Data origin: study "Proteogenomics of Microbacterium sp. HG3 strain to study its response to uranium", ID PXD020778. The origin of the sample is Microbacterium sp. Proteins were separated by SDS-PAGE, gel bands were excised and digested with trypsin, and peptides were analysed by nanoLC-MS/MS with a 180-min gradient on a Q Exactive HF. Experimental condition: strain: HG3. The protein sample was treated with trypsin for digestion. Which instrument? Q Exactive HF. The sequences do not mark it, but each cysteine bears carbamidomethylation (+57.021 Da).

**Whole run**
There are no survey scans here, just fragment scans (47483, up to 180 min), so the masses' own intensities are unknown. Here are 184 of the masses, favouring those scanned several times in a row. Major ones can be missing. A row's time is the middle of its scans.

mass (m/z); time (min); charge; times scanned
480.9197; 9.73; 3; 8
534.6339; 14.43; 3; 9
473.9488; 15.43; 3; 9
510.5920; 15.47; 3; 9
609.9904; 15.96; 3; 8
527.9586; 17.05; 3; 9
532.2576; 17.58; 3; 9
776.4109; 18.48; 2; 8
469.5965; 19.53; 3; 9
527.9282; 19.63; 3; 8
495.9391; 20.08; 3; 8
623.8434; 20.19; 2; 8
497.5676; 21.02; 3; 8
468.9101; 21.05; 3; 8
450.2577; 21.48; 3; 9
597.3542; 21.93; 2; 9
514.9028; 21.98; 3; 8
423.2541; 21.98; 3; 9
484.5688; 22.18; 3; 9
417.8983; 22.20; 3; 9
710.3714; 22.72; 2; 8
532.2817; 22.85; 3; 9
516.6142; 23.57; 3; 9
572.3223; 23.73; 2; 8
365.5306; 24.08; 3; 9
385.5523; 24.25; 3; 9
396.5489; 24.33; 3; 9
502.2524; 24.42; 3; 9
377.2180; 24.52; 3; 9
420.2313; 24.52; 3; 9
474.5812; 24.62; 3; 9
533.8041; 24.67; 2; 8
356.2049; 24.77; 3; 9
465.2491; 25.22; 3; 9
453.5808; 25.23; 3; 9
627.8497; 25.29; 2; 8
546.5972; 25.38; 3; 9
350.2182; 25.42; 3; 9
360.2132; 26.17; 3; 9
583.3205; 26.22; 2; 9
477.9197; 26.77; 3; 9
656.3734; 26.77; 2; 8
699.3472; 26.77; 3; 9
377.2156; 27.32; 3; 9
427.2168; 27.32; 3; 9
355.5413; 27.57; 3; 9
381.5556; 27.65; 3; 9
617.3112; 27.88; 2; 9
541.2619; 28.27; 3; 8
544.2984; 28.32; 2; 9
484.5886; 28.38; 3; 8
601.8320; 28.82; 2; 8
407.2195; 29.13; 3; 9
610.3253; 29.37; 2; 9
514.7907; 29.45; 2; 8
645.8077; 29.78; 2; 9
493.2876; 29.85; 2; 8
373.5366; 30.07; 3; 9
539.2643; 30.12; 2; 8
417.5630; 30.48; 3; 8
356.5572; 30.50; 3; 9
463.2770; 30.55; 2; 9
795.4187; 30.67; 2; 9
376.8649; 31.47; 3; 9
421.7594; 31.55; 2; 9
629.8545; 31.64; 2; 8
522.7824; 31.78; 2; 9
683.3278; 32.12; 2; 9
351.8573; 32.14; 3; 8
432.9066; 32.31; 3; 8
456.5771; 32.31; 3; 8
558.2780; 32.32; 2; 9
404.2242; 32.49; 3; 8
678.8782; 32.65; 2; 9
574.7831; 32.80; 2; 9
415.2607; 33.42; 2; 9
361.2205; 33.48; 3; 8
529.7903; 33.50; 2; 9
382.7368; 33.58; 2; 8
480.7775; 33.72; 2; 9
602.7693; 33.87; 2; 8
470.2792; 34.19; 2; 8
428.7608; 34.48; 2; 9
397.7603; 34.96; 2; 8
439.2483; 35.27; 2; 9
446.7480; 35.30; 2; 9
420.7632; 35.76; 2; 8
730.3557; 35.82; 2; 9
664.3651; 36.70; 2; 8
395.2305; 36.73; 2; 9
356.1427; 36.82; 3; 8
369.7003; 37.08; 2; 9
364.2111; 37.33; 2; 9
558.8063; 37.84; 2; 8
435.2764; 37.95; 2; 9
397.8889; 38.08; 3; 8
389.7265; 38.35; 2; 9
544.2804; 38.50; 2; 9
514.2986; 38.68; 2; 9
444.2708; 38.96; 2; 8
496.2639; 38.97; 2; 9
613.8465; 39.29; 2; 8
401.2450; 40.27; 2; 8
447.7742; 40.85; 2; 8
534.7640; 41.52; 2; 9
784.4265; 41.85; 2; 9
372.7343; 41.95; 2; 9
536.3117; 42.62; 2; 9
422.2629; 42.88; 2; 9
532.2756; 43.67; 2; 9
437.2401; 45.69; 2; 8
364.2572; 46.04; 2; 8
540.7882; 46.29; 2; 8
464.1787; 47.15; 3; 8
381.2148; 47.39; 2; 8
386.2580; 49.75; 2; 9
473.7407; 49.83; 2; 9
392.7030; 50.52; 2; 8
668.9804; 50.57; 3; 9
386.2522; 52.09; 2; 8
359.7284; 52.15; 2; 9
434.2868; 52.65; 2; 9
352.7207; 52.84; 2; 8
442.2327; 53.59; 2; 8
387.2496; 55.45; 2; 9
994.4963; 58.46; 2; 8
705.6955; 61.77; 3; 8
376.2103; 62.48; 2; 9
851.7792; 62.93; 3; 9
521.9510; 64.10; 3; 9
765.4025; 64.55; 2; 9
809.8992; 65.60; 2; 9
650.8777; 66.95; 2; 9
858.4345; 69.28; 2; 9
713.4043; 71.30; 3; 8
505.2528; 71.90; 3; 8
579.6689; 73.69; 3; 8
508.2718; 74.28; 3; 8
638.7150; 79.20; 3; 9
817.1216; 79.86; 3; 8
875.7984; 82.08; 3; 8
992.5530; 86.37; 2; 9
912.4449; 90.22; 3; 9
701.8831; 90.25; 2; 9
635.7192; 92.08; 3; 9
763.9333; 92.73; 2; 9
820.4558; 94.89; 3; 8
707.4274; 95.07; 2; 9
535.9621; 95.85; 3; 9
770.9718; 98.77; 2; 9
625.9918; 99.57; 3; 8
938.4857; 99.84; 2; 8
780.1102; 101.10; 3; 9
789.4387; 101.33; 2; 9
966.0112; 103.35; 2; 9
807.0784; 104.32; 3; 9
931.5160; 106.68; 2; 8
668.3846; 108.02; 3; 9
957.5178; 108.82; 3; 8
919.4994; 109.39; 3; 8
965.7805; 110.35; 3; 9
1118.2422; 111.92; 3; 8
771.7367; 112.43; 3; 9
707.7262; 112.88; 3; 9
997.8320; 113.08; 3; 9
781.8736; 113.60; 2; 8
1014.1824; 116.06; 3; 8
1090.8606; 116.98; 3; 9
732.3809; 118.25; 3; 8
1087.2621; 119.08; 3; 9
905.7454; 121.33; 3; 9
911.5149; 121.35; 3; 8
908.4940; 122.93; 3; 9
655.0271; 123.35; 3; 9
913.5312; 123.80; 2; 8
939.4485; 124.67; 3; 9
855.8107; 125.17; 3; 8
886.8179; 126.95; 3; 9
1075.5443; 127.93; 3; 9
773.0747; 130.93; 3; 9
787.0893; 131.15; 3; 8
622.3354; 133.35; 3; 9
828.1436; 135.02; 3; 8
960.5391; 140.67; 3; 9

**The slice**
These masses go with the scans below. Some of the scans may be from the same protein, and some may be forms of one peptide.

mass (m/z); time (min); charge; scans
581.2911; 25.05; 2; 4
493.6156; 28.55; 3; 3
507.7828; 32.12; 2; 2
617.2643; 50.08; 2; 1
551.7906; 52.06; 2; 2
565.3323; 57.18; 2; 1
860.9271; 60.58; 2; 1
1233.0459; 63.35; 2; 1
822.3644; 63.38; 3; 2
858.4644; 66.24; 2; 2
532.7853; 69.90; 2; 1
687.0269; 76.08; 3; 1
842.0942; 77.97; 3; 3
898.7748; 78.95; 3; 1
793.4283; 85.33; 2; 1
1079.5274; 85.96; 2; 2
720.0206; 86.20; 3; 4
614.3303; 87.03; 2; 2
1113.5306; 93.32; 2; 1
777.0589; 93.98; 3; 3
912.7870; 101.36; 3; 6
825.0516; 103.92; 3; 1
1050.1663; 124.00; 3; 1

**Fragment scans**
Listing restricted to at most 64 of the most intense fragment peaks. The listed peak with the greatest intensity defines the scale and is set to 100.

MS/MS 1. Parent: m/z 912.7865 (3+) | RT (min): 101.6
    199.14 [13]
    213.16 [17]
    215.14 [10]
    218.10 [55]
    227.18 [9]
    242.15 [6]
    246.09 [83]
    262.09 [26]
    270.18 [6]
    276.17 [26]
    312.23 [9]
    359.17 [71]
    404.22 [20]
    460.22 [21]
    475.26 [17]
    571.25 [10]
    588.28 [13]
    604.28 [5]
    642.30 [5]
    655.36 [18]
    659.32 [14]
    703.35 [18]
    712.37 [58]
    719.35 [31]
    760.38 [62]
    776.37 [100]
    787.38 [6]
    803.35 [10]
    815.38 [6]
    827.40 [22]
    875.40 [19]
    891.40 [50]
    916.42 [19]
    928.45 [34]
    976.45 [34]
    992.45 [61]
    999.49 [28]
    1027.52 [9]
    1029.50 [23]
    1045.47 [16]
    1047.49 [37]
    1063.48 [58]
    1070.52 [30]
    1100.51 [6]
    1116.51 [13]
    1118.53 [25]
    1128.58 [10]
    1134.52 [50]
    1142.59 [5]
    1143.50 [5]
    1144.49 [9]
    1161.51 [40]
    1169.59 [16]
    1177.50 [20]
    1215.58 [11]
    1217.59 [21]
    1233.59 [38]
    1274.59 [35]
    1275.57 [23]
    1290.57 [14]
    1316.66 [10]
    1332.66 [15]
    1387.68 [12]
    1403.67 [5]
Assignments: nothing assigned
Assignment: no reliable match

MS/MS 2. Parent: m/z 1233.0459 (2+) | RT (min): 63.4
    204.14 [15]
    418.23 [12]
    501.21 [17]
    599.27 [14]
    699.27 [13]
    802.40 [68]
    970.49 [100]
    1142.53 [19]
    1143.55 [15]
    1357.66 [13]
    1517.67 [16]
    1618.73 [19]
Assignments:
* 204.14 = y2
* 418.23 = y4
* 802.40 = y8
* 970.49 = y10
* 1142.53 = y12
* 501.21 = b5-H2O
* 599.27 = int. PTDADV
Assignment: EAGFNSEITCVDGDPAPTDADVGK (confidence 60%)

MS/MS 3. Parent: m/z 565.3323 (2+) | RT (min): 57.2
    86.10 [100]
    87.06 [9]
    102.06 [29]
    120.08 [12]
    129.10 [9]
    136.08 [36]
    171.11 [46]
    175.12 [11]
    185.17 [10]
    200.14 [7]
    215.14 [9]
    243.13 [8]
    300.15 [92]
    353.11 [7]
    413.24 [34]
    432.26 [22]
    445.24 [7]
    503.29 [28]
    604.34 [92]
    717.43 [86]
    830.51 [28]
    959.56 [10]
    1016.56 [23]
Assignments:
* 175.12 = y1
* 432.26 = y4
* 503.29 = y5
* 604.34 = y6
* 717.43 = y7
* 830.51 = y8
* 959.56 = y9
* 1016.56 = y10
* 171.11 = b2
* 300.15 = b3
* 413.24 = b4
* 215.14 = int. LT
* 243.13 = int. EL
* 86.10 = L/I immonium
* 102.06 = E immonium
Assignment: LGELLTASVAR (confidence 99%)

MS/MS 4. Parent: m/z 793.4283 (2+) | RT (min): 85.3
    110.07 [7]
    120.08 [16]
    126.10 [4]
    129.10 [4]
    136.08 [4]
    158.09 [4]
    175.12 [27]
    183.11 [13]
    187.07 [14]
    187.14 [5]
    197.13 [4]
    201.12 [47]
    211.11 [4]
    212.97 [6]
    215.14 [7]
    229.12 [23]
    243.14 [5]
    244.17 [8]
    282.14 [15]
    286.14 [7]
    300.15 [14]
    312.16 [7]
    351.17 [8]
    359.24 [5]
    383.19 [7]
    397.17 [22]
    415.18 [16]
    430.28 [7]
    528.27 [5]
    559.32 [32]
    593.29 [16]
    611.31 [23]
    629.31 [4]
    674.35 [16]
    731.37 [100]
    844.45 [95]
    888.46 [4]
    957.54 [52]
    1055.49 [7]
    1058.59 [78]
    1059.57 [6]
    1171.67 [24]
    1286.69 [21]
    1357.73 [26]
Assignments:
* 175.12 = y1
* 359.24 = y3
* 430.28 = y4
* 559.32 = y5
* 674.35 = y6
* 731.37 = y7
* 844.45 = y8
* 957.54 = y9
* 1058.59 = y10
* 1171.67 = y11
* 1286.69 = y12
* 1357.73 = y13
* 229.12 = b2
* 300.15 = b3
* 415.18 = b4
* 528.27 = b5
* 629.31 = b6
* 158.09 = y1-NH3
* 211.11 = b2-H2O
* 282.14 = b3-H2O
* 397.17 = b4-H2O
* 611.31 = b6-H2O
* 201.12 = a2
* 187.07 = int. AD
* 187.14 = int. LT-CO
* 197.13 = int. LT-H2O
* 215.14 = int. LT
* 286.14 = int. VAD
Assignment: EVADLTILGDEAAIR (confidence 99%)

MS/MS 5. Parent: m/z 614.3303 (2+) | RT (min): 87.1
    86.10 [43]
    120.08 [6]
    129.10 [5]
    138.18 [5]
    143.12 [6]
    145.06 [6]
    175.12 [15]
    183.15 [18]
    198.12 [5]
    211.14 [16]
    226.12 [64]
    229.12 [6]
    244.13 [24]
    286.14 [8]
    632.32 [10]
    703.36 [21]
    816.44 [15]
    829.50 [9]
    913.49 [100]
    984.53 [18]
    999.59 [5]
Assignments:
* 175.12 = y1
* 632.32 = y4
* 703.36 = y5
* 816.44 = y6
* 913.49 = y7
* 984.53 = y8
* 145.06 = b2
* 244.13 = b3
* 226.12 = b3-H2O
* 183.15 = int. PL-CO
* 211.14 = int. PL
* 86.10 = L/I immonium
* 120.08 = F immonium
Assignment: GSVAPLAFYFR (confidence 99%)

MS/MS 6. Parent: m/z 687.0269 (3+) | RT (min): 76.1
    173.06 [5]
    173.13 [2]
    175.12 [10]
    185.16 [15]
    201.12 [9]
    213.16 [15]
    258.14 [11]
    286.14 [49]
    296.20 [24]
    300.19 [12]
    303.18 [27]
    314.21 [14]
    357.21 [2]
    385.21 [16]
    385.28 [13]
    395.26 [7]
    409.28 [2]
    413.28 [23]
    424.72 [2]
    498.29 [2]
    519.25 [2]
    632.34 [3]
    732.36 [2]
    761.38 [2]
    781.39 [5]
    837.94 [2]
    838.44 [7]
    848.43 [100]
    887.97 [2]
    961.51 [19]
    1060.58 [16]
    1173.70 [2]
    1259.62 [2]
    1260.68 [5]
Assignments:
* 175.12 = y1
* 303.18 = y3
* 519.25 = y5
* 632.34 = y6
* 761.38 = y7
* 781.39 = y14^2
* 837.94 = y15^2
* 173.06 = b2
* 286.14 = b3
* 385.21 = b4
* 498.29 = b5
* 258.14 = a3
* 357.21 = a4
* 300.19 = int. IVS
Assignment: DGLVIVSEDRTLELTDAGR (confidence 99%)

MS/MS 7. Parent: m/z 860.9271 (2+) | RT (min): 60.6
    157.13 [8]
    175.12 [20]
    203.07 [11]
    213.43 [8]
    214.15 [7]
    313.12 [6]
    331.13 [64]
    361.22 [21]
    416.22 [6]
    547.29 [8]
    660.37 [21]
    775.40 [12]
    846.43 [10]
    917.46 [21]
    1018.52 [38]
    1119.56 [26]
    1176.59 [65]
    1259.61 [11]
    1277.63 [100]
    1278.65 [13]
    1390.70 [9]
Assignments:
* 175.12 = y1
* 361.22 = y3
* 547.29 = y5
* 660.37 = y6
* 775.40 = y7
* 846.43 = y8
* 917.46 = y9
* 1018.52 = y10
* 1119.56 = y11
* 1176.59 = y12
* 1277.63 = y13
* 1390.70 = y14
* 203.07 = b2
* 331.13 = b3
* 1259.61 = y13-H2O
* 313.12 = b3-H2O
Assignment: SDQITGTTAADIADSVR (confidence 90%)

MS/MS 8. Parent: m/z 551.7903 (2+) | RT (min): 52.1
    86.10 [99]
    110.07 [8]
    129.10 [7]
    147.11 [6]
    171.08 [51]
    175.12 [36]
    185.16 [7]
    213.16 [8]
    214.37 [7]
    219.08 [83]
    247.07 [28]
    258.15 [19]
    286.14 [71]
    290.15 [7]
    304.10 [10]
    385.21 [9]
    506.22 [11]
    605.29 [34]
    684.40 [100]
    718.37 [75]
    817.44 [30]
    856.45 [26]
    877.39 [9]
Relative to scan 6, this peptide measures about 956.49 Da lighter. Shared peaks include that scan's b3, b4 and y1.
Assignments:
* 175.12 = y1
* 290.15 = y2
* 506.22 = y4
* 605.29 = y5
* 718.37 = y6
* 817.44 = y7
* 286.14 = b3
* 385.21 = b4
* 684.40 = b7
* 258.15 = a3
* 185.16 = int. LV-CO
* 213.16 = int. LV
* 86.10 = L/I immonium
Assignment: DGLVIVSEDR (confidence 99%)

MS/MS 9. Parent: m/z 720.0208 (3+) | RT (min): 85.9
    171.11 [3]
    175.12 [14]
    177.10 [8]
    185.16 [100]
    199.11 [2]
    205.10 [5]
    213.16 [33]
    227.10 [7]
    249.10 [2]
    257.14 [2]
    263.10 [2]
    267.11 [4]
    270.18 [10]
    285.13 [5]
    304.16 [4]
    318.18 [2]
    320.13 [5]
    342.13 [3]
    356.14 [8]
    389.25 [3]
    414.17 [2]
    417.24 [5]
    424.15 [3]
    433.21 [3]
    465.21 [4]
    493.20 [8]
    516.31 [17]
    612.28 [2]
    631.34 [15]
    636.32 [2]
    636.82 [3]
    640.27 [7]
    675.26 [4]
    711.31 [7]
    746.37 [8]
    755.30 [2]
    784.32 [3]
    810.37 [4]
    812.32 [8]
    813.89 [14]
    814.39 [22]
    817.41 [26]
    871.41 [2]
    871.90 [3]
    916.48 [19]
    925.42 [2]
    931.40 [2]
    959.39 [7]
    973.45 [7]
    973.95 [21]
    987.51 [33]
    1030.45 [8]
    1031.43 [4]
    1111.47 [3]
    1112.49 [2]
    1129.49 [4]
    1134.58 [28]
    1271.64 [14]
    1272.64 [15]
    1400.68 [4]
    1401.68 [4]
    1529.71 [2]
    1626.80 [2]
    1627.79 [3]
Assignments:
* 175.12 = y1
* 304.16 = y2
* 516.31 = y4
* 631.34 = y5
* 746.37 = y6
* 817.41 = y7
* 916.48 = y8
* 987.51 = y9
* 1134.58 = y10
* 1271.64 = y11
* 636.32 = y11^2
* 1400.68 = y12
* 1529.71 = y13
* 813.89 = y14^2
* 973.45 = y17^2
* 213.16 = b2
* 270.18 = b3
* 871.41 = b16^2
* 185.16 = a2
* 171.11 = int. LG
* 177.10 = int. GF-CO
* 199.11 = int. PE-CO
* 205.10 = int. GF
* 227.10 = int. PE
* 249.10 = int. EH-H2O
* 257.14 = int. HF-CO
* 263.10 = int. FD
* 267.11 = int. EH
* 285.13 = int. HF
* 318.18 = int. LGF
* 320.13 = int. GFD
* 342.13 = int. DPE
* 356.14 = int. PEE
* 414.17 = int. EHF
* 433.21 = int. LGFD
* 493.20 = int. PEEH
* 640.27 = int. PEEHF
* 711.31 = int. PEEHFA
* 636.82 = y11^2 13C
* 814.39 = y14^2 13C
* 871.90 = b16^2 13C
* 1272.64 = y11 13C
* 1401.68 = y12 13C
Assignment: VLGFDPEEHFAVADDVIER (confidence 99%)

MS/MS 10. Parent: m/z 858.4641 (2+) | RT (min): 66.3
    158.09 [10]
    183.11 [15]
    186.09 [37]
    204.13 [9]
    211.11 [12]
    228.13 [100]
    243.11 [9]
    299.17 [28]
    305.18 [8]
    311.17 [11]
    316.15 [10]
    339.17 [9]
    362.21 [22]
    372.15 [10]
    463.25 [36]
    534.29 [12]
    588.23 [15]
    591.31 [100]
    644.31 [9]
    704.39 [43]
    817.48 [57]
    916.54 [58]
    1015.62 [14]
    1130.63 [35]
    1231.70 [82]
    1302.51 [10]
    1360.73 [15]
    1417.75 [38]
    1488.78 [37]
Assignments:
* 204.13 = y2
* 305.18 = y3
* 362.21 = y4
* 463.25 = y5
* 534.29 = y6
* 591.31 = y7
* 704.39 = y8
* 817.48 = y9
* 916.54 = y10
* 1015.62 = y11
* 1130.63 = y12
* 1231.70 = y13
* 1360.73 = y14
* 1417.75 = y15
* 1488.78 = y16
* 228.13 = b2
* 299.17 = b3
* 211.11 = b2-NH3
* 339.17 = b4-NH3
* 158.09 = int. NA-CO
* 186.09 = int. NA
* 243.11 = int. NAG
* 316.15 = int. TDV
* 372.15 = int. NAGE
Assignment: INAGETDVVLLGATGTGK (confidence 99%)

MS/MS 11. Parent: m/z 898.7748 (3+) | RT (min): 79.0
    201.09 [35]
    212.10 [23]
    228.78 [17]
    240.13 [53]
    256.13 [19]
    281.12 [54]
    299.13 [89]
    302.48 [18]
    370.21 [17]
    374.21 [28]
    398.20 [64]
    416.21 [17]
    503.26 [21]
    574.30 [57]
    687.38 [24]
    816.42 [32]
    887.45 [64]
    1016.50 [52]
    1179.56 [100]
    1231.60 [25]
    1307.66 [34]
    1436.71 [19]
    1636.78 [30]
Assignments:
* 374.21 = y3
* 503.26 = y4
* 574.30 = y5
* 687.38 = y6
* 816.42 = y7
* 887.45 = y8
* 1016.50 = y9
* 1179.56 = y10
* 1307.66 = y11
* 1436.71 = y12
* 1636.78 = y14
* 416.21 = b5
* 212.10 = b3-H2O
* 299.13 = b4-H2O
* 398.20 = b5-H2O
* 201.09 = int. AE
Assignment: AASSVAEVELTAEEKYEAELAEQAR (confidence 99%)

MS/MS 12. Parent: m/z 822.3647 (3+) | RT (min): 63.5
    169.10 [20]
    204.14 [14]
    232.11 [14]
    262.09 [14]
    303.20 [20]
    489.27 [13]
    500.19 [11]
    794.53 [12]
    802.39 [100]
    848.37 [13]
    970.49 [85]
Assignments:
* 204.14 = y2
* 303.20 = y3
* 489.27 = y5
* 802.39 = y8
* 970.49 = y10
* 169.10 = int. PA
* 262.09 = int. TC
Assignment: EAGFNSEITCVDGDPAPTDADVGK (confidence 90%)

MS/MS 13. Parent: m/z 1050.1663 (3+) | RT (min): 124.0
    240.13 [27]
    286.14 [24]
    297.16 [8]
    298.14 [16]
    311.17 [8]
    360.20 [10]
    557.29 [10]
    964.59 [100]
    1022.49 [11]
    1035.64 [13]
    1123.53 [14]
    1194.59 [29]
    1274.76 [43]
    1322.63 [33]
Assignments:
* 360.20 = y3
* 1022.49 = y9
* 1123.53 = y10
* 1322.63 = y13
* 286.14 = b3
* 557.29 = b6
Assignment: GDLLASPDATASYVYEATGAATDDFTALANR picked at isotope +1 (confidence 60%)

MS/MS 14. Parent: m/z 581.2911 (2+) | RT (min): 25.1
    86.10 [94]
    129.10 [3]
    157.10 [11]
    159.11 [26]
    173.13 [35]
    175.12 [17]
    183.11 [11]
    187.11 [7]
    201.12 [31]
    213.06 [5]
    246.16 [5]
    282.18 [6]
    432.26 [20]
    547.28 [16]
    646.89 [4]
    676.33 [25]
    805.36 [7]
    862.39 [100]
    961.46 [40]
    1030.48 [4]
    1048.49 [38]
Assignments:
* 175.12 = y1
* 246.16 = y2
* 432.26 = y4
* 547.28 = y5
* 805.36 = y7
* 862.39 = y8
* 961.46 = y9
* 1048.49 = y10
* 201.12 = b2
* 1030.48 = y10-H2O
* 183.11 = b2-H2O
* 282.18 = b3-H2O
* 173.13 = a2
* 129.10 = int. VG-CO
* 157.10 = int. VG
* 159.11 = int. SV-CO
* 187.11 = int. SV
* 86.10 = L/I immonium
Assignment: ISVGEEDSVAR (confidence 99%)

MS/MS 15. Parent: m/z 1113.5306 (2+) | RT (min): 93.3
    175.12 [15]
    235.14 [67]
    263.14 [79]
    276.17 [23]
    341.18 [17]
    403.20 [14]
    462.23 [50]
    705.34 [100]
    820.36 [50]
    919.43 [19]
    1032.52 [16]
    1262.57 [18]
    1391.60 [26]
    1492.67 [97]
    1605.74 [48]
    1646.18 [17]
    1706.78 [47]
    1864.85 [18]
Assignments:
* 175.12 = y1
* 276.17 = y2
* 462.23 = y4
* 705.34 = y6
* 820.36 = y7
* 919.43 = y8
* 1032.52 = y9
* 1262.57 = y11
* 1391.60 = y12
* 1492.67 = y13
* 1605.74 = y14
* 1706.78 = y15
* 1864.85 = y17
* 263.14 = b2
* 235.14 = a2
Assignment: YVVSATLTEDDLVDGWGETR (confidence 99%)

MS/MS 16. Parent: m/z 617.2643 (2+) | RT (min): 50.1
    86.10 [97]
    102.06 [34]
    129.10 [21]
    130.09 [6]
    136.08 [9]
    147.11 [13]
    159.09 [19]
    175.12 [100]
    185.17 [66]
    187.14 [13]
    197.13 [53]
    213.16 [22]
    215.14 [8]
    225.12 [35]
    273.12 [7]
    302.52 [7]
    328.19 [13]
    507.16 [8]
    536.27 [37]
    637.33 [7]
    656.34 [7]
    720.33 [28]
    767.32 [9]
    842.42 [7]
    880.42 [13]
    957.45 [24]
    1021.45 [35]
Assignments: nothing assigned
Assignment: unknown

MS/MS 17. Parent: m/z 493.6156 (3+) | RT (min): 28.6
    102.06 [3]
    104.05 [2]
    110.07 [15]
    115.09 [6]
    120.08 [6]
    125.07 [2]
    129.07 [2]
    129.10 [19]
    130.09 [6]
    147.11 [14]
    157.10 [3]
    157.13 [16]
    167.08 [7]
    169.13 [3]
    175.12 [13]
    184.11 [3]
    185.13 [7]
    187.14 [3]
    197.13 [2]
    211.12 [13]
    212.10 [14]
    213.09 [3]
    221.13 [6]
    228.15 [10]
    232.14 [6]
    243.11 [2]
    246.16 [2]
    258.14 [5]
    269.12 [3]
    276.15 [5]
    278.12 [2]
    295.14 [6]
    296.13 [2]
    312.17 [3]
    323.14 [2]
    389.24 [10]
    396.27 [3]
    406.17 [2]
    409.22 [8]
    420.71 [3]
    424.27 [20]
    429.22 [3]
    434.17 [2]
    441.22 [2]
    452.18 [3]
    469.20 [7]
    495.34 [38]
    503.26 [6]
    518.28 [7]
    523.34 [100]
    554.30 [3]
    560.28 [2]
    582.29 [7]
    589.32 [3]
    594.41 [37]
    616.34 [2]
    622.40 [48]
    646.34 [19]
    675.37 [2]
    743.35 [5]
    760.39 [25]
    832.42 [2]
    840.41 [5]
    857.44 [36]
Assignments:
* 147.11 = y1
* 276.15 = y2
* 389.24 = y3
* 518.28 = y4
* 589.32 = y5
* 646.34 = y6
* 760.39 = y7
* 857.44 = y8
* 429.22 = y8^2
* 228.15 = b2
* 424.27 = b4
* 523.34 = b5
* 622.40 = b6
* 129.10 = y1-H2O
* 130.09 = y1-NH3
* 258.14 = y2-H2O
* 743.35 = y7-NH3
* 840.41 = y8-NH3
* 420.71 = y8-NH3^2
* 211.12 = b2-NH3
* 396.27 = a4
* 495.34 = a5
* 594.41 = a6
* 129.07 = int. GA
* 169.13 = int. PV-CO
* 184.11 = int. PN-CO
* 197.13 = int. PV
* 212.10 = int. PN
* 243.11 = int. NGA
* 269.12 = int. PNG
* 469.20 = int. PNGAE
* 582.29 = int. PNGAEL
* 102.06 = E immonium
Assignment: ARPVVVPNGAELEK (confidence 99%)

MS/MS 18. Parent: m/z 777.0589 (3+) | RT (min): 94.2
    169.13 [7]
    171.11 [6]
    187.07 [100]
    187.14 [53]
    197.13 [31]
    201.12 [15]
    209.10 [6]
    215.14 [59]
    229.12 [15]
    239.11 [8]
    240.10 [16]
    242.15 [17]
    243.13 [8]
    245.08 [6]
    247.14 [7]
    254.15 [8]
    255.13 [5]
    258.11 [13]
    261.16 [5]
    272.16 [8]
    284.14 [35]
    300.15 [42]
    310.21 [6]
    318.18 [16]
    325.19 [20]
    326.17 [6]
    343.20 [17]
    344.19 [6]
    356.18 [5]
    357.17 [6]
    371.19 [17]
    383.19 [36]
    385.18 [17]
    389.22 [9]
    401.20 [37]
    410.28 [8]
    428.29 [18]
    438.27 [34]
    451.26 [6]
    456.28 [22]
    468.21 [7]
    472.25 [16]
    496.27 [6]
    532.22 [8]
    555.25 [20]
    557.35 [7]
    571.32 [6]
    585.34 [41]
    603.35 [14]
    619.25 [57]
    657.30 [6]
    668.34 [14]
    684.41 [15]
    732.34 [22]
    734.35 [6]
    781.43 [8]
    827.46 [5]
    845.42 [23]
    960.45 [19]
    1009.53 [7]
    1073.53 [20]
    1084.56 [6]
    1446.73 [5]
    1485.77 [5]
Assignments:
* 284.14 = y3
* 385.18 = y4
* 532.22 = y5
* 619.25 = y6
* 732.34 = y7
* 845.42 = y8
* 960.45 = y9
* 1073.53 = y10
* 187.07 = b2
* 300.15 = b3
* 401.20 = b4
* 555.25 = y6-CH4SO
* 668.34 = y7-CH4SO
* 781.43 = y8-CH4SO
* 1009.53 = y10-CH4SO
* 383.19 = b4-H2O
* 496.27 = b5-H2O
* 272.16 = a3
* 371.19 = int. LEQ
Assignment: GELTLEQLDEKLDLLSM[+15.9949]THAG (confidence 99%)

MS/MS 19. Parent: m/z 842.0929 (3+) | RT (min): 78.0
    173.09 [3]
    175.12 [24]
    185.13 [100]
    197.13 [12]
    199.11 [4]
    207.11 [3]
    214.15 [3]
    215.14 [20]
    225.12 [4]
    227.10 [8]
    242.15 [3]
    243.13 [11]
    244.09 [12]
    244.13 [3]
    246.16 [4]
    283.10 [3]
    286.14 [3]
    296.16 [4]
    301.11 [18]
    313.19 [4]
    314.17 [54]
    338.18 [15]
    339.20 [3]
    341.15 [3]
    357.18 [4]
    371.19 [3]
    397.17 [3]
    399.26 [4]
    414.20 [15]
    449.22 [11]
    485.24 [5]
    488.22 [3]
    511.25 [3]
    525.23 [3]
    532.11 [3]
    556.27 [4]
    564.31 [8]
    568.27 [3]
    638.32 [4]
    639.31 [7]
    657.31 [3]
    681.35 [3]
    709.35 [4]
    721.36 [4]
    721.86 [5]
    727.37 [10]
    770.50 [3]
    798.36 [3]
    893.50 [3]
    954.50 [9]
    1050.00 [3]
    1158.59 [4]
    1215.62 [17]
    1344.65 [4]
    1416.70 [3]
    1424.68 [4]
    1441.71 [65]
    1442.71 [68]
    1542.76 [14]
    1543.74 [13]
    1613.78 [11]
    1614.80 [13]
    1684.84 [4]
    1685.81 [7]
Assignments:
* 175.12 = y1
* 564.31 = y5
* 954.50 = y8
* 1158.59 = y10
* 1215.62 = y11
* 1344.65 = y12
* 1441.71 = y13
* 721.36 = y13^2
* 1542.76 = y14
* 1613.78 = y15
* 1684.84 = y16
* 185.13 = b2
* 314.17 = b3
* 727.37 = b7
* 1424.68 = y13-NH3
* 296.16 = b3-H2O
* 709.35 = b7-H2O
* 173.09 = int. AT
* 199.11 = int. TP
* 214.15 = int. QL-CO
* 215.14 = int. LE-CO
* 225.12 = int. LE-H2O
* 227.10 = int. PE
* 242.15 = int. QL
* 243.13 = int. LE
* 244.09 = int. DQ
* 286.14 = int. IGD
* 301.11 = int. GDQ
* 313.19 = int. QLA
* 341.15 = int. PEGG
* 357.18 = int. DQL
* 414.20 = int. IGDQ
* 488.22 = int. PEGGF
* 721.86 = y13^2 13C
* 1442.71 = y13 13C
Assignment: ALEIGDQLAATPEGGFLNYSSSKR (confidence 99%)

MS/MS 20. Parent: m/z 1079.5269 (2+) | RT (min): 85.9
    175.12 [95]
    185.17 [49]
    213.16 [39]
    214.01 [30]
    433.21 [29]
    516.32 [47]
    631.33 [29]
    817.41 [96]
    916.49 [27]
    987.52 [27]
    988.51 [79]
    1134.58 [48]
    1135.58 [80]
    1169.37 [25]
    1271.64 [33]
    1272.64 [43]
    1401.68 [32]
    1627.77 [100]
Same neutral mass as scan 9, in a different charge state and at about the same time. Shared peaks include that scan's y1, y4, y5, y7, y8, y9, y10 and y11.
Assignments:
* 175.12 = y1
* 516.32 = y4
* 631.33 = y5
* 817.41 = y7
* 916.49 = y8
* 987.52 = y9
* 1134.58 = y10
* 1271.64 = y11
* 213.16 = b2
* 185.17 = a2
* 433.21 = int. LGFD
* 1272.64 = y11 13C
Assignment: VLGFDPEEHFAVADDVIER (confidence 99%)

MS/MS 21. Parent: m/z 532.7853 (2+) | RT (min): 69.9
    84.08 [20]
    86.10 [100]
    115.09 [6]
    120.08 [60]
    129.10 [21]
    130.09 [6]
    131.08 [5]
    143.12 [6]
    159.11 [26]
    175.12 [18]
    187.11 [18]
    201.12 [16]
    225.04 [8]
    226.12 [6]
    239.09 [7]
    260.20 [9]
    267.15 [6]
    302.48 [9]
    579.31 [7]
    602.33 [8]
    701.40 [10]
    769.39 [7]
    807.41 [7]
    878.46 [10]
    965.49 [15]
Assignments:
* 260.20 = y2
* 579.31 = y5
* 807.41 = y7
* 878.46 = y8
* 965.49 = y9
* 187.11 = b2
* 129.10 = y1-H2O
* 130.09 = y1-NH3
* 159.11 = a2
* 84.08 = K-NH3 immonium
* 86.10 = L/I immonium
* 120.08 = F immonium
Assignment: VSADLFGDLK (confidence 99%)

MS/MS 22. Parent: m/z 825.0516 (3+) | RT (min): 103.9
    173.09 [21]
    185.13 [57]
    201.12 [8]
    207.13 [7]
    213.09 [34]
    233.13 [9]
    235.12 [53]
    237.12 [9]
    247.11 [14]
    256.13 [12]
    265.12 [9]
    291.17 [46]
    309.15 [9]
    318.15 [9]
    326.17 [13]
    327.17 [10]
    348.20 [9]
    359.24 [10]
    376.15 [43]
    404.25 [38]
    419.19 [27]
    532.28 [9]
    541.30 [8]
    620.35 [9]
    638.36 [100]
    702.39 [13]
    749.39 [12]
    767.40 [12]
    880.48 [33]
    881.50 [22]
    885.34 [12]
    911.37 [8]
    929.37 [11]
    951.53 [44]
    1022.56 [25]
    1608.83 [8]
Assignments: nothing assigned
Assignment: no peptide assigned

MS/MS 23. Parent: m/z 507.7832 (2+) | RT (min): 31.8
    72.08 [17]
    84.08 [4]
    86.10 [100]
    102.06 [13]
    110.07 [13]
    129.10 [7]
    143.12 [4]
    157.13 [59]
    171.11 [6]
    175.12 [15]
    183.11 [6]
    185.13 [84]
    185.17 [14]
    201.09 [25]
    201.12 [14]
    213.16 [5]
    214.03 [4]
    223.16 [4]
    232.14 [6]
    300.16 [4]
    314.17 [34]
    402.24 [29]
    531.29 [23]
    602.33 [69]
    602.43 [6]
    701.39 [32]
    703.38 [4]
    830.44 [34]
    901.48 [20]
Assignments:
* 175.12 = y1
* 232.14 = y2
* 402.24 = y4
* 531.29 = y5
* 602.33 = y6
* 701.39 = y7
* 830.44 = y8
* 901.48 = y9
* 185.13 = b2
* 314.17 = b3
* 157.13 = a2
* 143.12 = int. VA-CO
* 171.11 = int. VA
* 201.09 = int. AE
* 300.16 = int. AEV
* 72.08 = V immonium
* 86.10 = L/I immonium
* 102.06 = E immonium
Assignment: LAEVAEGIGR (confidence 99%)

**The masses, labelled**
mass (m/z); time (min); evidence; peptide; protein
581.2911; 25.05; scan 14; ISVGEEDSVAR; -
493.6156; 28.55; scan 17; ARPVVVPNGAELEK; -
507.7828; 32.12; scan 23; LAEVAEGIGR; -
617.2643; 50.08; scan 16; no label; -
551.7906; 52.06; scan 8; DGLVIVSEDR; DtxR family transcriptional regulator (A0A4Y4B1N6)
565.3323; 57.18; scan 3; LGELLTASVAR; -
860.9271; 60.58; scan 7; SDQITGTTAADIADSVR; -
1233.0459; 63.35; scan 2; EAGFNSEITCVDGDPAPTDADVGK (uncertain); -
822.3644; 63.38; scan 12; EAGFNSEITCVDGDPAPTDADVGK; -
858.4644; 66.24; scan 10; INAGETDVVLLGATGTGK; uvrB
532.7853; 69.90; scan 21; VSADLFGDLK; dnaE
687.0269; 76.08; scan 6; DGLVIVSEDRTLELTDAGR; DtxR family transcriptional regulator (A0A4Y4B1N6)
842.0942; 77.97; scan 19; ALEIGDQLAATPEGGFLNYSSSKR; -
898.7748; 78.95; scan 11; AASSVAEVELTAEEKYEAELAEQAR; -
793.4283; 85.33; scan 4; EVADLTILGDEAAIR; -
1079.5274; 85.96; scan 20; VLGFDPEEHFAVADDVIER; -
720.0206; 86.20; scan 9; VLGFDPEEHFAVADDVIER; -
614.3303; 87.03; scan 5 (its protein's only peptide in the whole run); GSVAPLAFYFR; DUF1852 domain-containing protein (A0A4Y4BCZ3) (rests on one peptide)
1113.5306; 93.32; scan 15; YVVSATLTEDDLVDGWGETR; -
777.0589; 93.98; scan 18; GELTLEQLDEKLDLLSM[+15.9949]THAG; -
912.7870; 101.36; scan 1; no label; -
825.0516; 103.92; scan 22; no label; -
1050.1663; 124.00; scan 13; GDLLASPDATASYVYEATGAATDDFTALANR picked at isotope +1 (uncertain); -

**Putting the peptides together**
- Scans 6 and 8: 2 peptides of DtxR family transcriptional regulator (F6W70_04060, A0A4Y4B1N6, Microbacterium maritypicum). These scans cover residues 51-69 of its 233 residues.